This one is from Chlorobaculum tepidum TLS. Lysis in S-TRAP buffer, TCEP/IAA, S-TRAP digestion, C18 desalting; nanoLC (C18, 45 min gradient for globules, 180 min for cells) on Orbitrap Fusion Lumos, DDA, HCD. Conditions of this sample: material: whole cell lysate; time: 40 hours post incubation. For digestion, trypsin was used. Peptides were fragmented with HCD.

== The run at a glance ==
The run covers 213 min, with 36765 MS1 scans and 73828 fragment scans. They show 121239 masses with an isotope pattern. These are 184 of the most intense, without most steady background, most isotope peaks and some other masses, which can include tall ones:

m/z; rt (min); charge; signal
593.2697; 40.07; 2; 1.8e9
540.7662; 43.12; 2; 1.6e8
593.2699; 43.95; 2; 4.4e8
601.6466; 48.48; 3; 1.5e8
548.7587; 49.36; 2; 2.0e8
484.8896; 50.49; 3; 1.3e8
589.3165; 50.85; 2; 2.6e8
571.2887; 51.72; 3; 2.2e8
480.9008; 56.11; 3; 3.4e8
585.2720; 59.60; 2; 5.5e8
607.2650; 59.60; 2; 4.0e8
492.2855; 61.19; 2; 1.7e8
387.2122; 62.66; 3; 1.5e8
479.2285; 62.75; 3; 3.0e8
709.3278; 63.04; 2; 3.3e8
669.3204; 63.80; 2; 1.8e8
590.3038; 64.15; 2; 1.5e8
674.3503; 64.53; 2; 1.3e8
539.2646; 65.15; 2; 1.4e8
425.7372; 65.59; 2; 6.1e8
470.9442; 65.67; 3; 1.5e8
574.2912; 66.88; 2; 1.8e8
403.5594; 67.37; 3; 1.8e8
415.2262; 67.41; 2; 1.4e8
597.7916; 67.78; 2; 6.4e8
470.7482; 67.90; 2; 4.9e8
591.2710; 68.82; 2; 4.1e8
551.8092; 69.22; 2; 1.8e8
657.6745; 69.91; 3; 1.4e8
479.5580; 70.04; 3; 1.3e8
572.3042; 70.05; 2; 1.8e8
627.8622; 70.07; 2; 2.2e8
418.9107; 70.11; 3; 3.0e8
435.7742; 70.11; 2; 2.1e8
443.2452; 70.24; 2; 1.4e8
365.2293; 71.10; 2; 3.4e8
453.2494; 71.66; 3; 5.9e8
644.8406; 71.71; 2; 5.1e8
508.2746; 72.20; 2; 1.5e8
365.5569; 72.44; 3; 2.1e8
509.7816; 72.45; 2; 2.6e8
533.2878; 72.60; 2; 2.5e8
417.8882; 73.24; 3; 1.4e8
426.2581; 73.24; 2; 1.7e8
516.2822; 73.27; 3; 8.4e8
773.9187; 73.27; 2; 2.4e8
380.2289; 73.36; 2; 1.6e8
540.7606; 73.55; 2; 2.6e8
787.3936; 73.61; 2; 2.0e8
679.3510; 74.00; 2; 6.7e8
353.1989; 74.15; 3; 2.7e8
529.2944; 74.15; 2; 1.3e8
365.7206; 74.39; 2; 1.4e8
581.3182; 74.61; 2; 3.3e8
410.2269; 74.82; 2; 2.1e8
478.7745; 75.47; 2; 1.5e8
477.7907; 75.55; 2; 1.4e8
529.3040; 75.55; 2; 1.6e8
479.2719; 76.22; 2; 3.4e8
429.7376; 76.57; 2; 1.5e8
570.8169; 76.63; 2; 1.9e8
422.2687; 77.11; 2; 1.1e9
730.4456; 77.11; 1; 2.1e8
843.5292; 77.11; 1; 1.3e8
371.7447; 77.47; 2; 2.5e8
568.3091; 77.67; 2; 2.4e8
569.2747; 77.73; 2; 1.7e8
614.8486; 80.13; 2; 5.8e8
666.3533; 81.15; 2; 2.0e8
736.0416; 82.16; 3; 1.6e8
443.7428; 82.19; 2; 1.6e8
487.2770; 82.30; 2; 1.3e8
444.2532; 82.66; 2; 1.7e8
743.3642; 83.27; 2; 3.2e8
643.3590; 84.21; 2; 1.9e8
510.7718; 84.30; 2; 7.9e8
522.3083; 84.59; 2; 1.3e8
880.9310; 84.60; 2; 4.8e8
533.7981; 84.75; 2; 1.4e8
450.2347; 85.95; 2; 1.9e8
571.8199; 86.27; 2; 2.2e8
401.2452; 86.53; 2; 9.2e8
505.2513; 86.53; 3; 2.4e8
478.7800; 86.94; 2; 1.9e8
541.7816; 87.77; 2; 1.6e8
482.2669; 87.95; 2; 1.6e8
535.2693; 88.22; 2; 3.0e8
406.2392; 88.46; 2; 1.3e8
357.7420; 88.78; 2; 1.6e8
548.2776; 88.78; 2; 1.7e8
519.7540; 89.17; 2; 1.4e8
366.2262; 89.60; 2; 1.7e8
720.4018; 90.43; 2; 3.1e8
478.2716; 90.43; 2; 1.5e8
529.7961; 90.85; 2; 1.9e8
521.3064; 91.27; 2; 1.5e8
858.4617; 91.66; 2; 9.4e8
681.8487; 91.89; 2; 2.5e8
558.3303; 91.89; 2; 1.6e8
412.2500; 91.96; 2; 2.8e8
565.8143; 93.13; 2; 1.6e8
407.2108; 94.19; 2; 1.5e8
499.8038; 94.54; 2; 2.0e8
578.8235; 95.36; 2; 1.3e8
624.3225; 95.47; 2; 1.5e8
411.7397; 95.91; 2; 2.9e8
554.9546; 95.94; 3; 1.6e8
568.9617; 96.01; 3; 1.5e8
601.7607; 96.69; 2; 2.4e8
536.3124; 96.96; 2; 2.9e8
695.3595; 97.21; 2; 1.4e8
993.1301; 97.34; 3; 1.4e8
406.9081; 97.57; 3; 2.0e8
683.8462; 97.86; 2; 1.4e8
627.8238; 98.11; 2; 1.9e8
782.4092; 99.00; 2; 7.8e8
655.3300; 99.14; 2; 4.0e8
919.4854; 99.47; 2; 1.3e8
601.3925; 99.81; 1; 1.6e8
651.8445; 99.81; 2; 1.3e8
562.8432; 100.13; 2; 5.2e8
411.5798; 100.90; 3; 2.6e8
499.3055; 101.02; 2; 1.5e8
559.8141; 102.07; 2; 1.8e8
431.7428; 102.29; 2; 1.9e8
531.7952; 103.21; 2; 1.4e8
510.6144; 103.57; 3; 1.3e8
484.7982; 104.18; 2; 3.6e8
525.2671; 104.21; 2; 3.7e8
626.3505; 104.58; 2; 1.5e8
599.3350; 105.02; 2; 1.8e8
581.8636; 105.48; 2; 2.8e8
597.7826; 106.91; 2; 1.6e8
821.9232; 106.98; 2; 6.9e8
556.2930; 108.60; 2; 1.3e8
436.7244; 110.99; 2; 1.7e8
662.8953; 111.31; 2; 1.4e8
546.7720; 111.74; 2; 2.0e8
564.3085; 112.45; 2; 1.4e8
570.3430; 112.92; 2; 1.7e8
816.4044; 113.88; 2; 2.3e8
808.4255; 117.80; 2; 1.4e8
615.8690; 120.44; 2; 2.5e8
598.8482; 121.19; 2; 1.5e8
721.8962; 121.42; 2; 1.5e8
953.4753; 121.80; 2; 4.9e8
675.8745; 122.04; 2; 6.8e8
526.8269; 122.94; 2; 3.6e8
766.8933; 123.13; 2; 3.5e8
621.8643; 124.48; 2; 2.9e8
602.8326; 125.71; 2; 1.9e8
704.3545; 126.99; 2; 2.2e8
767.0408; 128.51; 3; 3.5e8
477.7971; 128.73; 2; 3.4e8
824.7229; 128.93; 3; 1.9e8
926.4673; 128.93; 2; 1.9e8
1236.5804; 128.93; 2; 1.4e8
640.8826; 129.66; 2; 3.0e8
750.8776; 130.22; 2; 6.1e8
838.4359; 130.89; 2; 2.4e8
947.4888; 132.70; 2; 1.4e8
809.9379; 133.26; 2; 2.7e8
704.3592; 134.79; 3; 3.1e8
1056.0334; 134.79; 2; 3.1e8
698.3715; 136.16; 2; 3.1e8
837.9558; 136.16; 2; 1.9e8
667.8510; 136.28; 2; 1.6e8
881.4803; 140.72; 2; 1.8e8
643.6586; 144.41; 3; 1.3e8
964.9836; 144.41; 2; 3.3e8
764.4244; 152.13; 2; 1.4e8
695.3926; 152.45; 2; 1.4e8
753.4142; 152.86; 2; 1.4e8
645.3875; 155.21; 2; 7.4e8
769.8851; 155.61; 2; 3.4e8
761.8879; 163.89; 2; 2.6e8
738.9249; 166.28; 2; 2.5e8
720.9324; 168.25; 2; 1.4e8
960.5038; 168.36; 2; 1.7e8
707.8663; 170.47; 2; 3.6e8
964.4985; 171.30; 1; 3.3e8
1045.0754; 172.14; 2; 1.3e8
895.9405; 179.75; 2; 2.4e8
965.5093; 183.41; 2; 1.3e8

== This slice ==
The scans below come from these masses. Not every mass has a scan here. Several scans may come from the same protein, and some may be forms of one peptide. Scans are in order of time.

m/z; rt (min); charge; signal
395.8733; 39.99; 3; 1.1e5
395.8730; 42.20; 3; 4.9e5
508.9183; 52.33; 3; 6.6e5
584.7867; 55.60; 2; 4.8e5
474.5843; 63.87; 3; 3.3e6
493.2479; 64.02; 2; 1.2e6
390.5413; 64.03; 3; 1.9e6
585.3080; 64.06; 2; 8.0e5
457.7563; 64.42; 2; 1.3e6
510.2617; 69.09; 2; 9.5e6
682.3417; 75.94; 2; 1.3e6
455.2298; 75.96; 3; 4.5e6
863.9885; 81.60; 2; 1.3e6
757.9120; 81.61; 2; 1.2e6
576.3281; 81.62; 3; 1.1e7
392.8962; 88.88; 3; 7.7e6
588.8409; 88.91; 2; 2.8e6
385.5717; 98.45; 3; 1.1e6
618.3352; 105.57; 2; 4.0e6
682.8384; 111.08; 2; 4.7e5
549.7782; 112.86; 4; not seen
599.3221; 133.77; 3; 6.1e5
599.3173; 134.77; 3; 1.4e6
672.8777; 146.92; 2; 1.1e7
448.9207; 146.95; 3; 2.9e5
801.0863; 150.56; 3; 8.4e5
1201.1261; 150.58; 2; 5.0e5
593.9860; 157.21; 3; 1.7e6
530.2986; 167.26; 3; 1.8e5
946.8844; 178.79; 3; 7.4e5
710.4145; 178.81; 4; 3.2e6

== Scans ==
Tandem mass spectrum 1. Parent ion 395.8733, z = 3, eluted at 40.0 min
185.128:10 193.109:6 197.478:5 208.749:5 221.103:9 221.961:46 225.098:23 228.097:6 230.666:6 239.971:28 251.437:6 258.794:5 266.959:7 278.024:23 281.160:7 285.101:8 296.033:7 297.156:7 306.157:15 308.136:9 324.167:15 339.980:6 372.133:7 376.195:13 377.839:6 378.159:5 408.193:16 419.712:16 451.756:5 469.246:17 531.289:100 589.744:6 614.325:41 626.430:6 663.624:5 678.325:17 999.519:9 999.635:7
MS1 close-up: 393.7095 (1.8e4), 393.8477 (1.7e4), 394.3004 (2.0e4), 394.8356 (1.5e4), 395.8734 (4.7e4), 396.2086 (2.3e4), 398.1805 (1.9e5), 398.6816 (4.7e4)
ID: AIVSHM[+15.9949]PGTTR
Conf.: probable, 90%
From: tRNA modification GTPase MnmE (mnmE, Q8KAS1)
Ion assignments:
m/z 185.128: b(2)
m/z 306.157: int VSH-H2O
m/z 324.167: int VSH
m/z 372.133: int SHM[+15.9949]
m/z 376.195: y(7)-CH4SO²⁺
m/z 408.193: y(7)²⁺
m/z 531.289: y(5)
m/z 614.325: y(6)-CH4SO
m/z 678.325: y(6)

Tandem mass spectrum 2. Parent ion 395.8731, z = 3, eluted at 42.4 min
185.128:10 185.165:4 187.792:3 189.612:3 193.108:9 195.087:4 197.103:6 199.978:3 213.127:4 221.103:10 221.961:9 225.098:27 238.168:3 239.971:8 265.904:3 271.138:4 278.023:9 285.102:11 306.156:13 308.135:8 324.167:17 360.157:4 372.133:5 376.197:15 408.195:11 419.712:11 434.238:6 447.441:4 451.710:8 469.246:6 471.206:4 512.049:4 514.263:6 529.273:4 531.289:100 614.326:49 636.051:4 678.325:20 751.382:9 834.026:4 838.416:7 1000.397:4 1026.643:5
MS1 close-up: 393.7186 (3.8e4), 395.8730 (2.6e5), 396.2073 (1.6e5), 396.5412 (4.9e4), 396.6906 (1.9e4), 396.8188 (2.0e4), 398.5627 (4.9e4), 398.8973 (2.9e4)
Same precursor as scan 1, but 2 min later. The peaks in common include that scan's b(2), y(5), y(6) and y(7)²⁺.
ID: AIVSHM[+15.9949]PGTTR
Conf.: secure, 99%
From: tRNA modification GTPase MnmE (mnmE, Q8KAS1)
Ion assignments:
m/z 185.128: b(2)
m/z 306.156: int VSH-H2O
m/z 324.167: int VSH
m/z 372.133: int SHM[+15.9949]
m/z 376.197: y(7)-CH4SO²⁺
m/z 408.195: y(7)²⁺
m/z 419.712: y(8)-CH4SO²⁺
m/z 434.238: y(4)
m/z 451.710: y(8)²⁺
m/z 471.206: int VSHM[+15.9949]
m/z 514.263: y(5)-NH3
m/z 531.289: y(5)
m/z 614.326: y(6)-CH4SO
m/z 678.325: y(6)
m/z 751.382: y(7)-CH4SO
m/z 838.416: y(8)-CH4SO

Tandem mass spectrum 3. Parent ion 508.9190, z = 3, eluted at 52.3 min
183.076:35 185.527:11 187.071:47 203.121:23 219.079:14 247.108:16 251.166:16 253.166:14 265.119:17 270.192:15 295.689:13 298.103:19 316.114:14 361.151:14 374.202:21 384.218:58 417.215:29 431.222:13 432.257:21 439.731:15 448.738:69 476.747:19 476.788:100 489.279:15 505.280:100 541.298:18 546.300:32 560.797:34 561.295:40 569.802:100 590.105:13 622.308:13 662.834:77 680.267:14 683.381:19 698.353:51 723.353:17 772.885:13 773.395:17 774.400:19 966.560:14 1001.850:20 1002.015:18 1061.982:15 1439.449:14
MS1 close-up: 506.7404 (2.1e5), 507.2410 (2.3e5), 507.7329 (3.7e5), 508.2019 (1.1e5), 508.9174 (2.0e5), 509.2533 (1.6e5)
ID: EAGEEIEHEGIRR
Conf.: secure, 99%
From: tRNA modification GTPase MnmE (mnmE, Q8KAS1)
Ion assignments:
m/z 183.076: b(2)-H2O
m/z 187.071: int GE
m/z 251.166: y(4)²⁺
m/z 270.192: int IR
m/z 298.103: int GEE-H2O
m/z 316.114: int GEE
m/z 384.218: y(6)²⁺
m/z 439.731: y(7)-H2O²⁺
m/z 448.738: y(7)²⁺
m/z 505.280: y(8)²⁺
m/z 560.797: y(9)-H2O²⁺
m/z 561.295: y(9)-NH3²⁺
m/z 569.802: y(9)²⁺
m/z 662.834: y(11)²⁺
m/z 698.353: y(12)²⁺

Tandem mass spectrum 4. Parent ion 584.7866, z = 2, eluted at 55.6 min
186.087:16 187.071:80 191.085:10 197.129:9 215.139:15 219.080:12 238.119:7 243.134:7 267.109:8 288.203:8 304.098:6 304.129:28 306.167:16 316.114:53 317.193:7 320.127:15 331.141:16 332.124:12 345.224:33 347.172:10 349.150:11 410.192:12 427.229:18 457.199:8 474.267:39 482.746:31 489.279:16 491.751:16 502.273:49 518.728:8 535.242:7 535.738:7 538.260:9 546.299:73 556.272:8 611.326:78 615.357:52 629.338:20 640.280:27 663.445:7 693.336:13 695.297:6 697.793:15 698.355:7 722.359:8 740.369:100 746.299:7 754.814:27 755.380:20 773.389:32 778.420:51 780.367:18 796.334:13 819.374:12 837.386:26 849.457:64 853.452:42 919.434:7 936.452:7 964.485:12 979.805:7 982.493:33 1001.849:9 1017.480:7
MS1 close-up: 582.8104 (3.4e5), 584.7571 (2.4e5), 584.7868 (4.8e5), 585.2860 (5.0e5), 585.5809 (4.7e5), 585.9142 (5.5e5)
ID: GEEIEHEGIR
Conf.: probable, 90%
From: tRNA modification GTPase MnmE (mnmE, Q8KAS1)
Ion assignments:
m/z 187.071: b(2)
m/z 215.139: int EI-CO
m/z 243.134: int EI
m/z 267.109: int EH
m/z 288.203: y(2)
m/z 306.167: y(5)²⁺
m/z 316.114: b(3)
m/z 345.224: y(3)
m/z 427.229: y(7)²⁺
m/z 474.267: y(4)
m/z 482.746: y(8)-H2O²⁺
m/z 491.751: y(8)²⁺
m/z 556.272: y(9)²⁺
m/z 611.326: y(5)
m/z 695.297: b(6)
m/z 722.359: y(6)-H2O
m/z 740.369: y(6)
m/z 853.452: y(7)
m/z 964.485: y(8)-H2O
m/z 982.493: y(8)

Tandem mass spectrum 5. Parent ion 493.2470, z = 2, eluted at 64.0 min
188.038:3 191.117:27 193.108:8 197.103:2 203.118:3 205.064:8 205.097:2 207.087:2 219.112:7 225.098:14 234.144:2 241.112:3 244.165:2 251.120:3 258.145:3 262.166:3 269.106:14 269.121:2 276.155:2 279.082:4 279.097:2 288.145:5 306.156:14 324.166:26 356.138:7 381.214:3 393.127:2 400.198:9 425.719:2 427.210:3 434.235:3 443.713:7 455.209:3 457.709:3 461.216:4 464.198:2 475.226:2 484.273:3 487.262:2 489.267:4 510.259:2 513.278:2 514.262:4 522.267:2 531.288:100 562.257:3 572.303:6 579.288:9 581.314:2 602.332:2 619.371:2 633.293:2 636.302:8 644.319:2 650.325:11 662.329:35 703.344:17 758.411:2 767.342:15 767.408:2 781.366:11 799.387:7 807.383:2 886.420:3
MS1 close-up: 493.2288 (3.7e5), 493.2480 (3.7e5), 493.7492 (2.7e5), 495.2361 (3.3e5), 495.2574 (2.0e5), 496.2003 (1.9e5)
ID: VSHMPGTTR
Conf.: secure, 99%
From: tRNA modification GTPase MnmE (mnmE, Q8KAS1)
Ion assignments:
m/z 197.103: int SH-CO
m/z 207.087: int SH-H2O
m/z 225.098: int SH
m/z 241.112: int HM-CO
m/z 269.106: int HM
m/z 306.156: b(3)-H2O
m/z 324.166: b(3)
m/z 356.138: int SHM
m/z 400.198: y(7)²⁺
m/z 427.210: a(4)
m/z 434.235: y(4)
m/z 443.713: y(8)²⁺
m/z 455.209: b(4)
m/z 513.278: y(5)-H2O
m/z 514.262: y(5)-NH3
m/z 531.288: y(5)
m/z 644.319: y(6)-H2O
m/z 662.329: y(6)
m/z 799.387: y(7)
m/z 886.420: y(8)

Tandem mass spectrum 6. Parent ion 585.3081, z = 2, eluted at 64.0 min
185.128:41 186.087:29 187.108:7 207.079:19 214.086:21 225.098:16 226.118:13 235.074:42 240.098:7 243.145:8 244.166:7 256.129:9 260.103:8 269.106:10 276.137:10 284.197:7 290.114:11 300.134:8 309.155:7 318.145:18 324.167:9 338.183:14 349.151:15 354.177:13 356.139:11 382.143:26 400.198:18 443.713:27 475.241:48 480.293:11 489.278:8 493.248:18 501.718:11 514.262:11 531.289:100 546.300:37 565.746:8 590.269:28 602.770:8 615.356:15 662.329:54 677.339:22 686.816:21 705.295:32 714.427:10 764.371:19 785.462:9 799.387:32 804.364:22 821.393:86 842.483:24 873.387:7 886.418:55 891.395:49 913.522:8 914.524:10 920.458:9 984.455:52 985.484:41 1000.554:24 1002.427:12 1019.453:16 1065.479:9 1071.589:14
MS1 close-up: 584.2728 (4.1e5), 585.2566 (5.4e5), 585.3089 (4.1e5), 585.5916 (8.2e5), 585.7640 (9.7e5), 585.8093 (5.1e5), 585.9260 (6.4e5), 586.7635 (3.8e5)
Compared with scan 2, this peptide measures about 16.00 Da lighter. The peaks in common include that scan's b(2) and y(5). Shifted by that mass, divided by the ion's charge: scan 2's y(6) to 662.329, y(7)²⁺ to 400.198, y(8)²⁺ to 443.713.
ID: AIVSHMPGTTR
Conf.: secure, 99%
From: tRNA modification GTPase MnmE (mnmE, Q8KAS1)
Ion assignments:
m/z 185.128: b(2)
m/z 256.129: int PGT
m/z 284.197: b(3)
m/z 324.167: int VSH
m/z 356.139: int SHM
m/z 400.198: y(7)²⁺
m/z 443.713: y(8)²⁺
m/z 493.248: y(9)²⁺
m/z 514.262: y(5)-NH3
m/z 531.289: y(5)
m/z 662.329: y(6)
m/z 799.387: y(7)
m/z 886.418: y(8)
m/z 985.484: y(9)
Probable second peptide in the scan: M[+15.9949]SFPAGQQSVDDHYR (3+), giving b(2) 235.074, y(2) 338.183, b(3) 382.143, y(3) 475.241, y(4) 590.269, y(5) 705.295, y(6) 804.364, y(7) 891.395, y(8) 1019.453

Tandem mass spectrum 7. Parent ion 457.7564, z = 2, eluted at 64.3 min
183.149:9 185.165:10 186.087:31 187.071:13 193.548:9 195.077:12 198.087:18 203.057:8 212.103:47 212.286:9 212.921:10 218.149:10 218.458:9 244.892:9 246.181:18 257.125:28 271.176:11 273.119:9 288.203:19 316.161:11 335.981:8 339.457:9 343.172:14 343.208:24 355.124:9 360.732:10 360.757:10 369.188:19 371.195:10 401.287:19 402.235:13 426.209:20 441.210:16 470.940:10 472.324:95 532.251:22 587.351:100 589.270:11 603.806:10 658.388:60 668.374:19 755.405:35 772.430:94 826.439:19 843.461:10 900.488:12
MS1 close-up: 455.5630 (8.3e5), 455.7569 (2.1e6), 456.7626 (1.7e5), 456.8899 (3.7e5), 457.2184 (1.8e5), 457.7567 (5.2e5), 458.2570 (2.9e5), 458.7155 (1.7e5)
ID: AANADALIR
Conf.: secure, 99%
From: tRNA modification GTPase MnmE (mnmE, Q8KAS1)
Ion assignments:
m/z 186.087: int AN
m/z 187.071: int AD
m/z 257.125: b(3)
m/z 271.176: y(2)-NH3
m/z 288.203: y(2)
m/z 401.287: y(3)
m/z 472.324: y(4)
m/z 587.351: y(5)
m/z 658.388: y(6)
m/z 755.405: y(7)-NH3
m/z 772.430: y(7)
m/z 826.439: y(8)-NH3
m/z 843.461: y(8)

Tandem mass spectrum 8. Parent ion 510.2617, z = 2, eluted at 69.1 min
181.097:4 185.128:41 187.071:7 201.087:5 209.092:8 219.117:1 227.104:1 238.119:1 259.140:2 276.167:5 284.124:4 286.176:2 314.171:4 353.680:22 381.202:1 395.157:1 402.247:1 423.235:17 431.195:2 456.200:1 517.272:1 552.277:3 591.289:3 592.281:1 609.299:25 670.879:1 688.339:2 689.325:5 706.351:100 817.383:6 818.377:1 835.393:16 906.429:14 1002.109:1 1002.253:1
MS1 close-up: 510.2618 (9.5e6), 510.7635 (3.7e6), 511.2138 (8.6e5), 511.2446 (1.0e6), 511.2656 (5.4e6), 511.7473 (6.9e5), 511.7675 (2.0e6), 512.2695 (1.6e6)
ID: LAEPGEFTR
Conf.: secure, 99%
From: tRNA modification GTPase MnmE (mnmE, Q8KAS1)
Ion assignments:
m/z 185.128: b(2)
m/z 187.071: int GE
m/z 201.087: int AE
m/z 209.092: int EP-H2O
m/z 227.104: int EP
m/z 259.140: y(2)-NH3
m/z 276.167: y(2)
m/z 284.124: int EPG
m/z 286.176: a(3)
m/z 314.171: b(3)
m/z 353.680: y(6)²⁺
m/z 423.235: y(3)
m/z 431.195: int PGEF
m/z 552.277: y(4)
m/z 591.289: y(5)-H2O
m/z 609.299: y(5)
m/z 688.339: y(6)-H2O
m/z 689.325: y(6)-NH3
m/z 706.351: y(6)
m/z 817.383: y(7)-H2O
m/z 835.393: y(7)
m/z 906.429: y(8)

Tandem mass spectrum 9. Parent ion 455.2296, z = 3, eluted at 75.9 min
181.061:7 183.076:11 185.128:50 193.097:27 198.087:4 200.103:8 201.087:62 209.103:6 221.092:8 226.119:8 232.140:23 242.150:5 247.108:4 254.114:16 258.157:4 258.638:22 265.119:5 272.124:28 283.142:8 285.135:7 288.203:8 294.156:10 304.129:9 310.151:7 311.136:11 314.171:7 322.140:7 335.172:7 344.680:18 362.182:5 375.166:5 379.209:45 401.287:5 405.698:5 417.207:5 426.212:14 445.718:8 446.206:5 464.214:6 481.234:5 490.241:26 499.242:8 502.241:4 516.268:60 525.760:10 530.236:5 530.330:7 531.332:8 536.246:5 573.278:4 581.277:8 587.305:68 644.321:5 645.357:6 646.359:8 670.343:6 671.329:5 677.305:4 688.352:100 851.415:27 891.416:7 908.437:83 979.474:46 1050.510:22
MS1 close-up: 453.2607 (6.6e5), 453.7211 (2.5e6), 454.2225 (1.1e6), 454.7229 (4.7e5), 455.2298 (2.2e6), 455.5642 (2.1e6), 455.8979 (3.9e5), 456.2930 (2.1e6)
ID: LAEAAGYTAHFGR
Conf.: secure, 99%
From: tRNA modification GTPase MnmE (mnmE, Q8KAS1)
Ion assignments:
m/z 183.076: int AE-H2O
m/z 185.128: b(2)
m/z 193.097: int GY-CO
m/z 200.103: int AAG
m/z 201.087: int AE
m/z 209.103: int AH
m/z 221.092: int GY
m/z 232.140: y(2)
m/z 247.108: int YT-H2O
m/z 254.114: int AEA-H2O
m/z 258.638: y(4)²⁺
m/z 265.119: int YT
m/z 272.124: int AEA
m/z 285.135: int HF
m/z 294.156: y(5)²⁺
m/z 304.129: int GYT-H2O
m/z 310.151: int TAH
m/z 314.171: b(3)
m/z 322.140: int GYT
m/z 344.680: y(6)²⁺
m/z 362.182: y(3)-NH3
m/z 379.209: y(3)
m/z 417.207: y(7)-H2O²⁺
m/z 426.212: y(7)²⁺
m/z 445.718: y(8)-H2O²⁺
m/z 446.206: y(8)-NH3²⁺
m/z 481.234: y(9)-H2O²⁺
m/z 490.241: y(9)²⁺
m/z 499.242: y(4)-NH3
m/z 516.268: y(4)
m/z 525.760: y(10)²⁺
m/z 581.277: y(11)-H2O²⁺
m/z 587.305: y(5)
m/z 670.343: y(6)-H2O
m/z 671.329: y(6)-NH3
m/z 688.352: y(6)
m/z 851.415: y(7)
m/z 891.416: y(8)-NH3
m/z 908.437: y(8)
m/z 979.474: y(9)
m/z 1050.510: y(10)

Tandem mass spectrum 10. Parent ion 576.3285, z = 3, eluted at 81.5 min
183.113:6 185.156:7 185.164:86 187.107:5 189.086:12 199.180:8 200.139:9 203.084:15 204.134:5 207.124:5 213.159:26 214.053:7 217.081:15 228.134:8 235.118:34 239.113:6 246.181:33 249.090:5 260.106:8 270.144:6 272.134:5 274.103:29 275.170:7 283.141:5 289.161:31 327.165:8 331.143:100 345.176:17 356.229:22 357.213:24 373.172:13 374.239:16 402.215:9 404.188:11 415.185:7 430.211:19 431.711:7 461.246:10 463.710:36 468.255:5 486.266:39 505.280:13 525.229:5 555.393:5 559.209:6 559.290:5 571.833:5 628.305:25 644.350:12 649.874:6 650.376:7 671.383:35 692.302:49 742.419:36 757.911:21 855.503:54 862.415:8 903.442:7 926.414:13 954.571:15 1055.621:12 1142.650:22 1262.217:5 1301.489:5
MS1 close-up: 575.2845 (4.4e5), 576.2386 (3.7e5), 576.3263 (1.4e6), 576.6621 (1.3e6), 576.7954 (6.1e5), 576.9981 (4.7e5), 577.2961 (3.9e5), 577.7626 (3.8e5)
ID: IVSEGVSTVIAGKPNAGK
Conf.: secure, 99%
From: tRNA modification GTPase MnmE (mnmE, Q8KAS1)
Ion assignments:
m/z 185.164: a(2)
m/z 187.107: y(2)-NH3
m/z 204.134: y(2)
m/z 213.159: b(2)
m/z 274.103: int SEG
m/z 275.170: y(3)
m/z 283.141: int PNA
m/z 345.176: int GVST
m/z 373.172: int VSEG
m/z 486.266: y(5)
m/z 571.833: y(12)²⁺
m/z 649.874: y(14)²⁺
m/z 650.376: y(14)²⁺ isotope
m/z 671.383: y(7)
m/z 742.419: y(8)
m/z 757.911: y(16)²⁺
m/z 855.503: y(9)
m/z 954.571: y(10)
m/z 1055.621: y(11)
m/z 1142.650: y(12)

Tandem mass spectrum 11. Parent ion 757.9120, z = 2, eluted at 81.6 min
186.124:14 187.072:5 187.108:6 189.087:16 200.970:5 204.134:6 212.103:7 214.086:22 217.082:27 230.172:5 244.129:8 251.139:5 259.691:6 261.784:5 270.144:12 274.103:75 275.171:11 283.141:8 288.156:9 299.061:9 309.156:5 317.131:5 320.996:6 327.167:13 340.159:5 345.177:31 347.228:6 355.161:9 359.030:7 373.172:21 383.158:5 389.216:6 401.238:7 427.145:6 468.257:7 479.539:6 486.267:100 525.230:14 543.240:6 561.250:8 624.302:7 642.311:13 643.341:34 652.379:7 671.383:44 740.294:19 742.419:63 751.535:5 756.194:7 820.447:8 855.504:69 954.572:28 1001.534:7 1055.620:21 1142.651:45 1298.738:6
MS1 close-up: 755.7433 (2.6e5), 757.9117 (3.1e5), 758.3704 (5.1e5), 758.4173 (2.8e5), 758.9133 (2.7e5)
Relative to scan 10, this peptide measures about 212.15 Da lighter. The two peak together, so the shorter may have broken off the longer in the ion source. The peaks in common include that scan's y(3), y(5), y(7), y(8), y(9), y(10), y(11) and y(12).
ID: SEGVSTVIAGKPNAGK
Conf.: secure, 99%
From: tRNA modification GTPase MnmE (mnmE, Q8KAS1)
Ion assignments:
m/z 186.124: y(2)-H2O
m/z 187.072: int EG
m/z 187.108: y(2)-NH3
m/z 189.087: a(2)
m/z 204.134: y(2)
m/z 212.103: int PN
m/z 217.082: b(2)
m/z 244.129: int GVS
m/z 270.144: int VST-H2O
m/z 274.103: b(3)
m/z 275.171: y(3)
m/z 283.141: int PNA
m/z 288.156: int VST
m/z 340.159: int PNAG
m/z 345.177: a(4)
m/z 355.161: b(4)-H2O
m/z 373.172: b(4)
m/z 389.216: y(4)
m/z 401.238: int STVI
m/z 486.267: y(5)
m/z 543.240: b(6)-H2O
m/z 561.250: b(6)
m/z 642.311: b(7)-H2O
m/z 671.383: y(7)
m/z 742.419: y(8)
m/z 855.504: y(9)
m/z 954.572: y(10)
m/z 1055.620: y(11)
m/z 1142.651: y(12)
m/z 1298.738: y(14)

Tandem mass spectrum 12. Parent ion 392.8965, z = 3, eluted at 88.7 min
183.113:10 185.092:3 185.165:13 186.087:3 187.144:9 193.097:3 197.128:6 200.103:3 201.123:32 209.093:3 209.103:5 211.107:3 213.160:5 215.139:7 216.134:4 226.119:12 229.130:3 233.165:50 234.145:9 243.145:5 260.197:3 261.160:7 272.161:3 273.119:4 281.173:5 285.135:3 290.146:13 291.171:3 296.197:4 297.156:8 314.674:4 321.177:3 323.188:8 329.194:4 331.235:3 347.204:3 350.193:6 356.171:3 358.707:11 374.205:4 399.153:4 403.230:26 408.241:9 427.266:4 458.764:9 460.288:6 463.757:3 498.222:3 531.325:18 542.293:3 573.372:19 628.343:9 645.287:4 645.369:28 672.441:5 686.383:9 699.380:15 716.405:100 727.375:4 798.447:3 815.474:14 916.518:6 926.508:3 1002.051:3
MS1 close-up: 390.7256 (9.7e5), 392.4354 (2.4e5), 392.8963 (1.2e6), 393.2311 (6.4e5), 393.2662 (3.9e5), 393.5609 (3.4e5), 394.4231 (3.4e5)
ID: FLTVANKLDR
Conf.: secure, 99%
From: tRNA modification GTPase MnmE (mnmE, Q8KAS1)
Ion assignments:
m/z 183.113: int TV-H2O
m/z 186.087: int AN
m/z 187.144: int LT-CO
m/z 197.128: int LT-H2O
m/z 201.123: int TV
m/z 215.139: int LT
m/z 233.165: a(2)
m/z 243.145: int NK
m/z 261.160: b(2)
m/z 272.161: int TVA
m/z 273.119: y(2)-NH3
m/z 290.146: y(2)
m/z 314.674: y(5)-NH3²⁺
m/z 323.188: y(5)²⁺
m/z 350.193: y(6)-NH3²⁺
m/z 358.707: y(6)²⁺
m/z 403.230: y(3)
m/z 408.241: y(7)²⁺
m/z 427.266: int ANKL
m/z 458.764: y(8)²⁺
m/z 531.325: y(4)
m/z 628.343: b(6)-H2O
m/z 645.369: y(5)
m/z 699.380: y(6)-NH3
m/z 716.405: y(6)
m/z 798.447: y(7)-NH3
m/z 815.474: y(7)
m/z 916.518: y(8)
Probable second peptide in the scan: IVLITAR (2+), giving b(2) 213.160, y(3) 347.204, y(4) 460.288, y(5) 573.372, y(6) 672.441

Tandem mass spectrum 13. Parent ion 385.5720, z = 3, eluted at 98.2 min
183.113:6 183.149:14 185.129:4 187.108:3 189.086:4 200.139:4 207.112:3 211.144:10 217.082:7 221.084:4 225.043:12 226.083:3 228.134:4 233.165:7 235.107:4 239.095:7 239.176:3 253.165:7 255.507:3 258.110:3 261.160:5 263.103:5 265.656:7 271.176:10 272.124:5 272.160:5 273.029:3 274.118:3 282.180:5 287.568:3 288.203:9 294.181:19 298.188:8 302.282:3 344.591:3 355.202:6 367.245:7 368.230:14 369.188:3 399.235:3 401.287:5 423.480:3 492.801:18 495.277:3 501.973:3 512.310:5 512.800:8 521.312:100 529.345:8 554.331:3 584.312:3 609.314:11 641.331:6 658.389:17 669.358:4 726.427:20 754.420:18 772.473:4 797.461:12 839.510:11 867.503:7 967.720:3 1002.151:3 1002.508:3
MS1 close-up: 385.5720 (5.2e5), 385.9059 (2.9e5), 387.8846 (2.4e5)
ID: LGGLREQLIR
Conf.: secure, 99%
From: tRNA modification GTPase MnmE (mnmE, Q8KAS1)
Ion assignments:
m/z 200.139: a(3)
m/z 228.134: b(3)
m/z 258.110: int EQ
m/z 271.176: y(2)-NH3
m/z 288.203: y(2)
m/z 399.235: y(6)-NH3²⁺
m/z 401.287: y(3)
m/z 492.801: y(8)²⁺
m/z 512.800: y(9)-NH3²⁺
m/z 521.312: y(9)²⁺
m/z 529.345: y(4)
m/z 658.389: y(5)
m/z 726.427: a(7)
m/z 754.420: b(7)
m/z 797.461: y(6)-NH3
m/z 839.510: a(8)
m/z 867.503: b(8)

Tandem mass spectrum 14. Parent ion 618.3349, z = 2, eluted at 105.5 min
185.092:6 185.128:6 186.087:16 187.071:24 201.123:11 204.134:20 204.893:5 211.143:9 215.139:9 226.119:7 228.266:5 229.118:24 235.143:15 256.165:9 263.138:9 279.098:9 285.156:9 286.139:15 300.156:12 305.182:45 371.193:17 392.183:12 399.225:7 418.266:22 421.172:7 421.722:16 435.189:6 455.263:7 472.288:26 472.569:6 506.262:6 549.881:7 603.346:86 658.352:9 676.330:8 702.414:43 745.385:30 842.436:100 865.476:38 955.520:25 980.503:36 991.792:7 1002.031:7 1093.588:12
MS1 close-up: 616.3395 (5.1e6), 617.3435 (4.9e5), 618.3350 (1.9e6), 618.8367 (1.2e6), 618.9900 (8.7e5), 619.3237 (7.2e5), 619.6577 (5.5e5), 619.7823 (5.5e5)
ID: AALDYVGQITGK
Conf.: secure, 99%
From: tRNA modification GTPase MnmE (mnmE, Q8KAS1)
Ion assignments:
m/z 185.128: int AL
m/z 186.087: int GQ
m/z 201.123: int LD-CO
m/z 204.134: y(2)
m/z 215.139: int IT
m/z 229.118: int LD
m/z 235.143: int YV-CO
m/z 256.165: b(3)
m/z 263.138: int YV
m/z 279.098: int DY
m/z 285.156: int VGQ
m/z 300.156: int ALD
m/z 305.182: y(3)
m/z 371.193: b(4)
m/z 392.183: int LDY
m/z 418.266: y(4)
m/z 435.189: int DYVG
m/z 603.346: y(6)
m/z 702.414: y(7)
m/z 865.476: y(8)
m/z 980.503: y(9)
m/z 1093.588: y(10)

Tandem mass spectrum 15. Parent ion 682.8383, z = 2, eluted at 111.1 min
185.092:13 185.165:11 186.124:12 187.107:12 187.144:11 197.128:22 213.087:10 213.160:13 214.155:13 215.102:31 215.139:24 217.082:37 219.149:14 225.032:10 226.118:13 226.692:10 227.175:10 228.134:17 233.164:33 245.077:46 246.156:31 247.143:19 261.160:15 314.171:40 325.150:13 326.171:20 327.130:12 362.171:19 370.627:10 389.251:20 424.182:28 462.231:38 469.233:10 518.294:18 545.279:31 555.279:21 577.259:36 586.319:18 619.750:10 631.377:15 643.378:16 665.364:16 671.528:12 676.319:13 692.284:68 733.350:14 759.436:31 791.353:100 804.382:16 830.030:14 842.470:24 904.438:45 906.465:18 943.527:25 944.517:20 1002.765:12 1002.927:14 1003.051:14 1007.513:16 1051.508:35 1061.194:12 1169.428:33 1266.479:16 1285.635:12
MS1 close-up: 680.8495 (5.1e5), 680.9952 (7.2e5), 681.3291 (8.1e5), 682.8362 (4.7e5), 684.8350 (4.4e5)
ID: DELTM[+15.9949]QIETLR
Conf.: probable, 90%
From: tRNA modification GTPase MnmE (mnmE, Q8KAS1)
Ion assignments:
m/z 217.082: a(2)
m/z 245.077: b(2)
m/z 389.251: y(3)
m/z 518.294: y(4)
m/z 631.377: y(5)
m/z 759.436: y(6)
m/z 842.470: y(7)-CH4SO
m/z 906.465: y(7)
m/z 943.527: y(8)-CH4SO
m/z 1007.513: y(8)

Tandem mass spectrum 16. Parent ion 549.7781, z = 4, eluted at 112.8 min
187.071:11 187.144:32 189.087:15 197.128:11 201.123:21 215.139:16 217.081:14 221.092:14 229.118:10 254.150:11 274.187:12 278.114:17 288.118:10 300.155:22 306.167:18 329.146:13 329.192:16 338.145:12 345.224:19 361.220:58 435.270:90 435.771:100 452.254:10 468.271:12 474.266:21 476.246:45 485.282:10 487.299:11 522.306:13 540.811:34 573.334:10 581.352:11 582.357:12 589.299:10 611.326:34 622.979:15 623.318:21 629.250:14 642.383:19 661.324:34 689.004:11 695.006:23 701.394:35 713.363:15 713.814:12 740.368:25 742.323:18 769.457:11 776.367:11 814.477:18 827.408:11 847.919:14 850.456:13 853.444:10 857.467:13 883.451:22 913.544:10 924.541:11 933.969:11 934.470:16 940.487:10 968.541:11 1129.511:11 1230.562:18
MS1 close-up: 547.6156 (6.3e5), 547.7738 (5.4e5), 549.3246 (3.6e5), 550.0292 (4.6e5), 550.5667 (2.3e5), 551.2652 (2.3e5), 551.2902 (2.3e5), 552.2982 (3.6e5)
Relative to scan 4, the neutral mass is about 1027.52 Da heavier. Recurring here: scan 4's y(3), y(4), y(5), y(5)²⁺, y(6) and y(7).
ID: LTDTAGLREAGEEIEHEGIR
Conf.: secure, 99%
From: tRNA modification GTPase MnmE (mnmE, Q8KAS1)
Ion assignments:
m/z 187.144: a(2)
m/z 197.128: b(2)-H2O
m/z 215.139: b(2)
m/z 288.118: int DTA
m/z 300.155: int EGI
m/z 306.167: y(5)²⁺
m/z 345.224: y(3)
m/z 474.266: y(4)
m/z 589.299: y(16)³⁺
m/z 611.326: y(5)
m/z 622.979: y(17)³⁺
m/z 623.318: y(17)³⁺ isotope
m/z 661.324: y(18)³⁺
m/z 695.006: y(19)³⁺
m/z 740.368: y(6)
m/z 847.919: y(15)²⁺
m/z 853.444: y(7)
m/z 883.451: y(16)²⁺
m/z 933.969: y(17)²⁺
m/z 934.470: y(17)²⁺ isotope

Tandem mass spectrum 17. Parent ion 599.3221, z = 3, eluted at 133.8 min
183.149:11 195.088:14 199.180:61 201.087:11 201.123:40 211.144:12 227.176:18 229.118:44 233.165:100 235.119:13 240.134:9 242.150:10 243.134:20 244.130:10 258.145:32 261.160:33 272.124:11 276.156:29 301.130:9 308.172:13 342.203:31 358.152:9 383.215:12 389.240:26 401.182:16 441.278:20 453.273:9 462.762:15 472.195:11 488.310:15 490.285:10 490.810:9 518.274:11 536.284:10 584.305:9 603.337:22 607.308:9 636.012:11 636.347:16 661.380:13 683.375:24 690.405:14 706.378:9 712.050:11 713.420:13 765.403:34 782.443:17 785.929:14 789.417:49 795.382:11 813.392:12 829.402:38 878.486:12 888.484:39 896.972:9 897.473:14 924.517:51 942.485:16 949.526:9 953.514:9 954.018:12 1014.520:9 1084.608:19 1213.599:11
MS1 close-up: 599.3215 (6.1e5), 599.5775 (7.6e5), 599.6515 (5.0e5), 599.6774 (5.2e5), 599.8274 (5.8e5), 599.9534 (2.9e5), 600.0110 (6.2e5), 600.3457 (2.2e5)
ID: IDLLQAEAIGEM[+15.9949]IHAR
Conf.: uncertain, 55%
From: tRNA modification GTPase MnmE (mnmE, Q8KAS1), if the peptide is right
Ion assignments:
m/z 201.123: a(2)
m/z 229.118: b(2)
m/z 342.203: b(3)
m/z 383.215: y(3)
m/z 607.308: y(11)²⁺
m/z 765.403: y(7)-CH4SO
m/z 829.402: y(7)
m/z 878.486: y(8)-CH4SO
m/z 942.485: y(8)
m/z 949.526: y(9)-CH4SO
m/z 1213.599: y(11)

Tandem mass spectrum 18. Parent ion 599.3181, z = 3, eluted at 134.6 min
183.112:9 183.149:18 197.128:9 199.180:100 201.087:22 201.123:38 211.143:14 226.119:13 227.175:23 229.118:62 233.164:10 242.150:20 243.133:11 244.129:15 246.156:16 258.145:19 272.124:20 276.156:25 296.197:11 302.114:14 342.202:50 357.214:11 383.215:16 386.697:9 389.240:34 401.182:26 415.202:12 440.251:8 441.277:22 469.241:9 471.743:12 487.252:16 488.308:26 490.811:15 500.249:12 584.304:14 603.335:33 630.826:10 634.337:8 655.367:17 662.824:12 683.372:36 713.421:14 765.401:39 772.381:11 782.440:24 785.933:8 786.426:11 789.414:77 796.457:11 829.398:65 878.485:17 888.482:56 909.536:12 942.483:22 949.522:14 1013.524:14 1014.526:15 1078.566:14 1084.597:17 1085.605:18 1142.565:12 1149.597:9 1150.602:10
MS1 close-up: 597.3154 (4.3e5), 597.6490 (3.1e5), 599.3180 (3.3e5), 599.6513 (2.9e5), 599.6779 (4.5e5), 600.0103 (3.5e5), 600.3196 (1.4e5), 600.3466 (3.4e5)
ID: IDLLQAEAIGEM[+15.9949]IHAR
Conf.: secure, 99%
From: tRNA modification GTPase MnmE (mnmE, Q8KAS1)
Ion assignments:
m/z 201.123: a(2)
m/z 229.118: b(2)
m/z 242.150: int AIG
m/z 246.156: y(2)
m/z 272.124: int AEA
m/z 342.202: b(3)
m/z 383.215: y(3)
m/z 386.697: y(6)²⁺
m/z 415.202: y(7)²⁺
m/z 471.743: y(8)²⁺
m/z 662.824: y(12)-NH3²⁺
m/z 765.401: y(7)-CH4SO
m/z 772.381: y(6)
m/z 829.398: y(7)
m/z 878.485: y(8)-CH4SO
m/z 942.483: y(8)
m/z 949.522: y(9)-CH4SO
m/z 1013.524: y(9)
m/z 1014.526: y(9) isotope
m/z 1078.566: y(10)-CH4SO
m/z 1142.565: y(10)
m/z 1149.597: y(11)-CH4SO
m/z 1150.602: y(11)-CH4SO isotope

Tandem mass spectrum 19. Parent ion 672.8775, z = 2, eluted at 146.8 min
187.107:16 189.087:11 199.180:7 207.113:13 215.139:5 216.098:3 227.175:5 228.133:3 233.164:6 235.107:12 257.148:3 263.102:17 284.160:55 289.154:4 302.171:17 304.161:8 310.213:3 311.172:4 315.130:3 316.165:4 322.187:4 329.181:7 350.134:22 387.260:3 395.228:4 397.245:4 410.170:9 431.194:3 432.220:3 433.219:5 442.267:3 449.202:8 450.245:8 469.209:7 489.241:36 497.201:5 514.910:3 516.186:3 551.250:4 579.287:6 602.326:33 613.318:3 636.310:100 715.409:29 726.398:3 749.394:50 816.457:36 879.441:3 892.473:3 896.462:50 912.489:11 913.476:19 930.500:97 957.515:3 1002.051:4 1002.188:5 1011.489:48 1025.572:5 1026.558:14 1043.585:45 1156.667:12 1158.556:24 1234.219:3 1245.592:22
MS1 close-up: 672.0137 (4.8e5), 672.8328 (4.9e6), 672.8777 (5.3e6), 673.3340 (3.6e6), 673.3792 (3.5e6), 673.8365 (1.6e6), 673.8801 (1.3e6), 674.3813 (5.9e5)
ID: STLLNTLLGQER
Conf.: secure, 99%
From: tRNA modification GTPase MnmE (mnmE, Q8KAS1)
Ion assignments:
m/z 189.087: b(2)
m/z 199.180: int LL-CO
m/z 215.139: int TL
m/z 216.098: int NT
m/z 227.175: int LL
m/z 228.133: int LN
m/z 284.160: b(3)-H2O
m/z 302.171: b(3)
m/z 304.161: y(2)
m/z 311.172: int LNT-H2O
m/z 315.130: int GQE
m/z 329.181: int LNT
m/z 397.245: b(4)-H2O
m/z 432.220: y(3)
m/z 442.267: int TLLN
m/z 489.241: y(4)
m/z 602.326: y(5)
m/z 613.318: b(6)-NH3
m/z 715.409: y(6)
m/z 726.398: b(7)-NH3
m/z 816.457: y(7)
m/z 912.489: y(8)-H2O
m/z 913.476: y(8)-NH3
m/z 930.500: y(8)
m/z 1025.572: y(9)-H2O
m/z 1026.558: y(9)-NH3
m/z 1043.585: y(9)
m/z 1156.667: y(10)
Probable second peptide in the scan: VSFDFIGEQFR (2+), giving b(2) 187.107, y(2) 322.187, b(4) 449.202, y(3) 450.245, y(4) 579.287, y(5) 636.310, y(6) 749.394, y(7) 896.462, y(8) 1011.489, y(9) 1158.556, y(10) 1245.592

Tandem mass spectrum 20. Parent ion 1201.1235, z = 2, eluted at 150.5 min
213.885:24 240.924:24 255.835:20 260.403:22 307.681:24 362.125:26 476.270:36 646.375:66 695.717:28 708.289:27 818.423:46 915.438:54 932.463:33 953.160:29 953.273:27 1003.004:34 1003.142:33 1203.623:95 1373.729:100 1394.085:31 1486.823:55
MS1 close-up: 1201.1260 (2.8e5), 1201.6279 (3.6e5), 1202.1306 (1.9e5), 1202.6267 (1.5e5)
ID: AIADGTGTEVIGISALNGDGIDTLK
Conf.: probable, 90%
From: tRNA modification GTPase MnmE (mnmE, Q8KAS1)
Ion assignments:
m/z 476.270: y(4)
m/z 646.375: y(6)
m/z 818.423: y(8)
m/z 915.438: b(10)
m/z 932.463: y(9)
m/z 1203.623: y(12)
m/z 1373.729: y(14)
m/z 1486.823: y(15)

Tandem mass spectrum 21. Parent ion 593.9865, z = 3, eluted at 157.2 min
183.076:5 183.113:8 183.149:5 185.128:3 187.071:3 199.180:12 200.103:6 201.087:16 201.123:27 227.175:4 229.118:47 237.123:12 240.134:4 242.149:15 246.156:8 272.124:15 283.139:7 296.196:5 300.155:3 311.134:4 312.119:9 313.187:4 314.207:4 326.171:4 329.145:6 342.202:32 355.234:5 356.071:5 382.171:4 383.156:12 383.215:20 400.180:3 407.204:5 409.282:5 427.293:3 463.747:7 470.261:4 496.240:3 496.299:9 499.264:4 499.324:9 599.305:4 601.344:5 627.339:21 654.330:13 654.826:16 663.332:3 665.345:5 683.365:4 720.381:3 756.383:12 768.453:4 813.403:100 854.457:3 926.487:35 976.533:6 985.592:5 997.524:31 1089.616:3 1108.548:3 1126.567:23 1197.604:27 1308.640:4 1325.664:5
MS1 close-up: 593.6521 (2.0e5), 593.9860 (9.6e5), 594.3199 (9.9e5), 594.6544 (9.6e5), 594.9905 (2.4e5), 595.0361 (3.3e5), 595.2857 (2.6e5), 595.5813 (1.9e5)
Relative to scan 18, this peptide measures about 15.99 Da lighter. Recurring here: that scan's b(2), b(3), y(2) and y(3). Moved by the same mass, divided by the ion's charge: scan 18's y(6) to 756.383, y(7) to 813.403, y(7)²⁺ to 407.204, y(8) to 926.487, y(8)²⁺ to 463.747.
ID: IDLLQAEAIGEMIHAR
Conf.: secure, 99%
From: tRNA modification GTPase MnmE (mnmE, Q8KAS1)
Ion assignments:
m/z 183.076: int AE-H2O
m/z 185.128: int AI
m/z 187.071: int GE
m/z 199.180: int LL-CO
m/z 200.103: int QA
m/z 201.087: int AE
m/z 201.123: a(2)
m/z 227.175: int LL
m/z 229.118: b(2)
m/z 242.149: int LQ
m/z 246.156: y(2)
m/z 272.124: int AEA
m/z 300.155: int IGE
m/z 311.134: int QAE-H2O
m/z 313.187: int LQA
m/z 314.207: a(3)
m/z 329.145: int QAE
m/z 342.202: b(3)
m/z 355.234: int LLQ
m/z 383.215: y(3)
m/z 400.180: int QAEA
m/z 407.204: y(7)²⁺
m/z 463.747: y(8)²⁺
m/z 470.261: int DLLQ
m/z 496.299: y(4)
m/z 499.264: y(9)²⁺
m/z 599.305: y(11)²⁺
m/z 627.339: y(5)
m/z 654.330: y(12)-H2O²⁺
m/z 654.826: y(12)-NH3²⁺
m/z 663.332: y(12)²⁺
m/z 756.383: y(6)
m/z 813.403: y(7)
m/z 854.457: b(8)
m/z 926.487: y(8)
m/z 997.524: y(9)
m/z 1108.548: y(10)-H2O
m/z 1126.567: y(10)
m/z 1197.604: y(11)
m/z 1308.640: y(12)-NH3
m/z 1325.664: y(12)

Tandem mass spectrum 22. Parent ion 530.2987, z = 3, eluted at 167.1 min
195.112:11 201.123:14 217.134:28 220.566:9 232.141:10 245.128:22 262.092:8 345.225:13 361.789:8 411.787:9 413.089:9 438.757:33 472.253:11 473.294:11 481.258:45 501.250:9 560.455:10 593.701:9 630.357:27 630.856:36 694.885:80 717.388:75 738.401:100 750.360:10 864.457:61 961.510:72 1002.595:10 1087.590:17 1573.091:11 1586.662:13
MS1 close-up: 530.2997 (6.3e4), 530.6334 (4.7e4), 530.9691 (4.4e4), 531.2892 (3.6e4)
ID: ISGAGVLDLADRVFR
Conf.: probable, 90%
From: tRNA modification GTPase MnmE (mnmE, Q8KAS1)
Ion assignments:
m/z 201.123: b(2)
m/z 438.757: y(7)²⁺
m/z 630.856: y(11)²⁺
m/z 694.885: y(13)²⁺
m/z 738.401: y(14)²⁺
m/z 1087.590: y(9)-NH3

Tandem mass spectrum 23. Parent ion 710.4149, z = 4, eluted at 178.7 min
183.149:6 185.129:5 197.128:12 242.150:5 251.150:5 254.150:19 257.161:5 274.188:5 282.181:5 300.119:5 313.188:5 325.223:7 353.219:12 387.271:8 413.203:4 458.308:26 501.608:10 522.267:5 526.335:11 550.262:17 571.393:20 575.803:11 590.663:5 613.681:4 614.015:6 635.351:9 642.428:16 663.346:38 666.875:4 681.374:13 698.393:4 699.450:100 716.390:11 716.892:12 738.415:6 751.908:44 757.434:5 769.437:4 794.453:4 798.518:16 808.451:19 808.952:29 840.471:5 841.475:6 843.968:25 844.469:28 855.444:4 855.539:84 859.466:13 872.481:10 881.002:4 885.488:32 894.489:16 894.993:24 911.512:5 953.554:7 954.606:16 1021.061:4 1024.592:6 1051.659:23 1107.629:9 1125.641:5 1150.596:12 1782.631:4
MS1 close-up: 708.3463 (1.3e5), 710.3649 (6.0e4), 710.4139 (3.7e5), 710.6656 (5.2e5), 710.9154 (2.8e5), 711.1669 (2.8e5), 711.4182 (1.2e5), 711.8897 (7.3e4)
ID: PSDLHLPVPGHPIAAIATPVGVGALAIVR
Conf.: secure, 99%
From: tRNA modification GTPase MnmE (mnmE, Q8KAS1)
Ion assignments:
m/z 185.129: int IA
m/z 197.128: int PV
m/z 242.150: int GAL
m/z 251.150: int LH
m/z 254.150: int VPG
m/z 257.161: y(2)-NH3
m/z 274.188: y(2)
m/z 282.181: int PIA
m/z 300.119: b(3)
m/z 313.188: int VGVG
m/z 353.219: int PIAA
m/z 387.271: y(3)
m/z 413.203: b(4)
m/z 458.308: y(4)
m/z 501.608: b(15)³⁺
m/z 522.267: a(5)
m/z 526.335: y(11)²⁺
m/z 550.262: b(5)
m/z 571.393: y(5)
m/z 575.803: b(11)²⁺
m/z 635.351: a(6)
m/z 642.428: y(6)
m/z 663.346: b(6)
m/z 699.450: y(7)
m/z 716.390: b(14)²⁺
m/z 716.892: b(14)²⁺ isotope
m/z 751.908: b(15)²⁺
m/z 794.453: b(25)³⁺
m/z 798.518: y(8)
m/z 808.451: b(16)²⁺
m/z 808.952: b(16)²⁺ isotope
m/z 843.968: b(17)²⁺
m/z 844.469: b(17)²⁺ isotope
m/z 855.539: y(9)
m/z 859.466: b(8)
m/z 885.488: b(18)-H2O²⁺
m/z 894.489: b(18)²⁺
m/z 894.993: b(18)²⁺ isotope
m/z 954.606: y(10)
m/z 1021.061: b(21)²⁺
m/z 1051.659: y(11)
m/z 1150.596: b(11)

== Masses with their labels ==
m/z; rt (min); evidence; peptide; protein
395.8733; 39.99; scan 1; AIVSHM[+15.9949]PGTTR; mnmE
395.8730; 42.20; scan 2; AIVSHM[+15.9949]PGTTR; mnmE
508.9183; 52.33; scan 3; EAGEEIEHEGIRR; mnmE
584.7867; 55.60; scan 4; GEEIEHEGIR; mnmE
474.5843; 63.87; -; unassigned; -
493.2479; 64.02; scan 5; VSHMPGTTR; mnmE
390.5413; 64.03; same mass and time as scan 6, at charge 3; AIVSHMPGTTR; mnmE
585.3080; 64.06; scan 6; AIVSHMPGTTR; mnmE
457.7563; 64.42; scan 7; AANADALIR; mnmE
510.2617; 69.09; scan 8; LAEPGEFTR; mnmE
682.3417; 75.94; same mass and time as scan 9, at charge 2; LAEAAGYTAHFGR; mnmE
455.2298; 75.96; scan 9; LAEAAGYTAHFGR; mnmE
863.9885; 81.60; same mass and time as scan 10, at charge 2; IVSEGVSTVIAGKPNAGK; mnmE
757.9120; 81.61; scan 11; SEGVSTVIAGKPNAGK; mnmE
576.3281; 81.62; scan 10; IVSEGVSTVIAGKPNAGK; mnmE
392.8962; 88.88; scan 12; FLTVANKLDR; mnmE
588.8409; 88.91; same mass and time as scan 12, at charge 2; FLTVANKLDR; mnmE
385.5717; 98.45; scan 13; LGGLREQLIR; mnmE
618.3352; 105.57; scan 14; AALDYVGQITGK; mnmE
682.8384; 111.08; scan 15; DELTM[+15.9949]QIETLR; mnmE
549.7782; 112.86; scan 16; LTDTAGLREAGEEIEHEGIR; mnmE
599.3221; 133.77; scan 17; IDLLQAEAIGEM[+15.9949]IHAR (uncertain); mnmE, if the peptide is right
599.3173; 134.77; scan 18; IDLLQAEAIGEM[+15.9949]IHAR; mnmE
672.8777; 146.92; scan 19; STLLNTLLGQER; mnmE
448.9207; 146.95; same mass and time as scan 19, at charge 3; STLLNTLLGQER; mnmE
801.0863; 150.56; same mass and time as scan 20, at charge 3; AIADGTGTEVIGISALNGDGIDTLK; mnmE
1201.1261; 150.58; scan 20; AIADGTGTEVIGISALNGDGIDTLK; mnmE
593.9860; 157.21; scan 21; IDLLQAEAIGEMIHAR; mnmE
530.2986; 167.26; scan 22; ISGAGVLDLADRVFR; mnmE
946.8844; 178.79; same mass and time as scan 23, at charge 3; PSDLHLPVPGHPIAAIATPVGVGALAIVR; mnmE
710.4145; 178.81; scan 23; PSDLHLPVPGHPIAAIATPVGVGALAIVR; mnmE

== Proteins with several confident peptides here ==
- Scans 1, 2, 3, 4, 5, 6, 7, 8, 9, 10, 11, 12, 13, 14, 15, 16, 18, 19, 20, 21, 22 and 23: 19 peptides of tRNA modification GTPase MnmE (mnmE, Q8KAS1). These scans cover residues 3-46, 54-66, 119-127, 135-150, 170-179, 201-211, 226-266, 282-302, 343-386 and 444-455 of its 473 residues. Scan 17 may belong here too.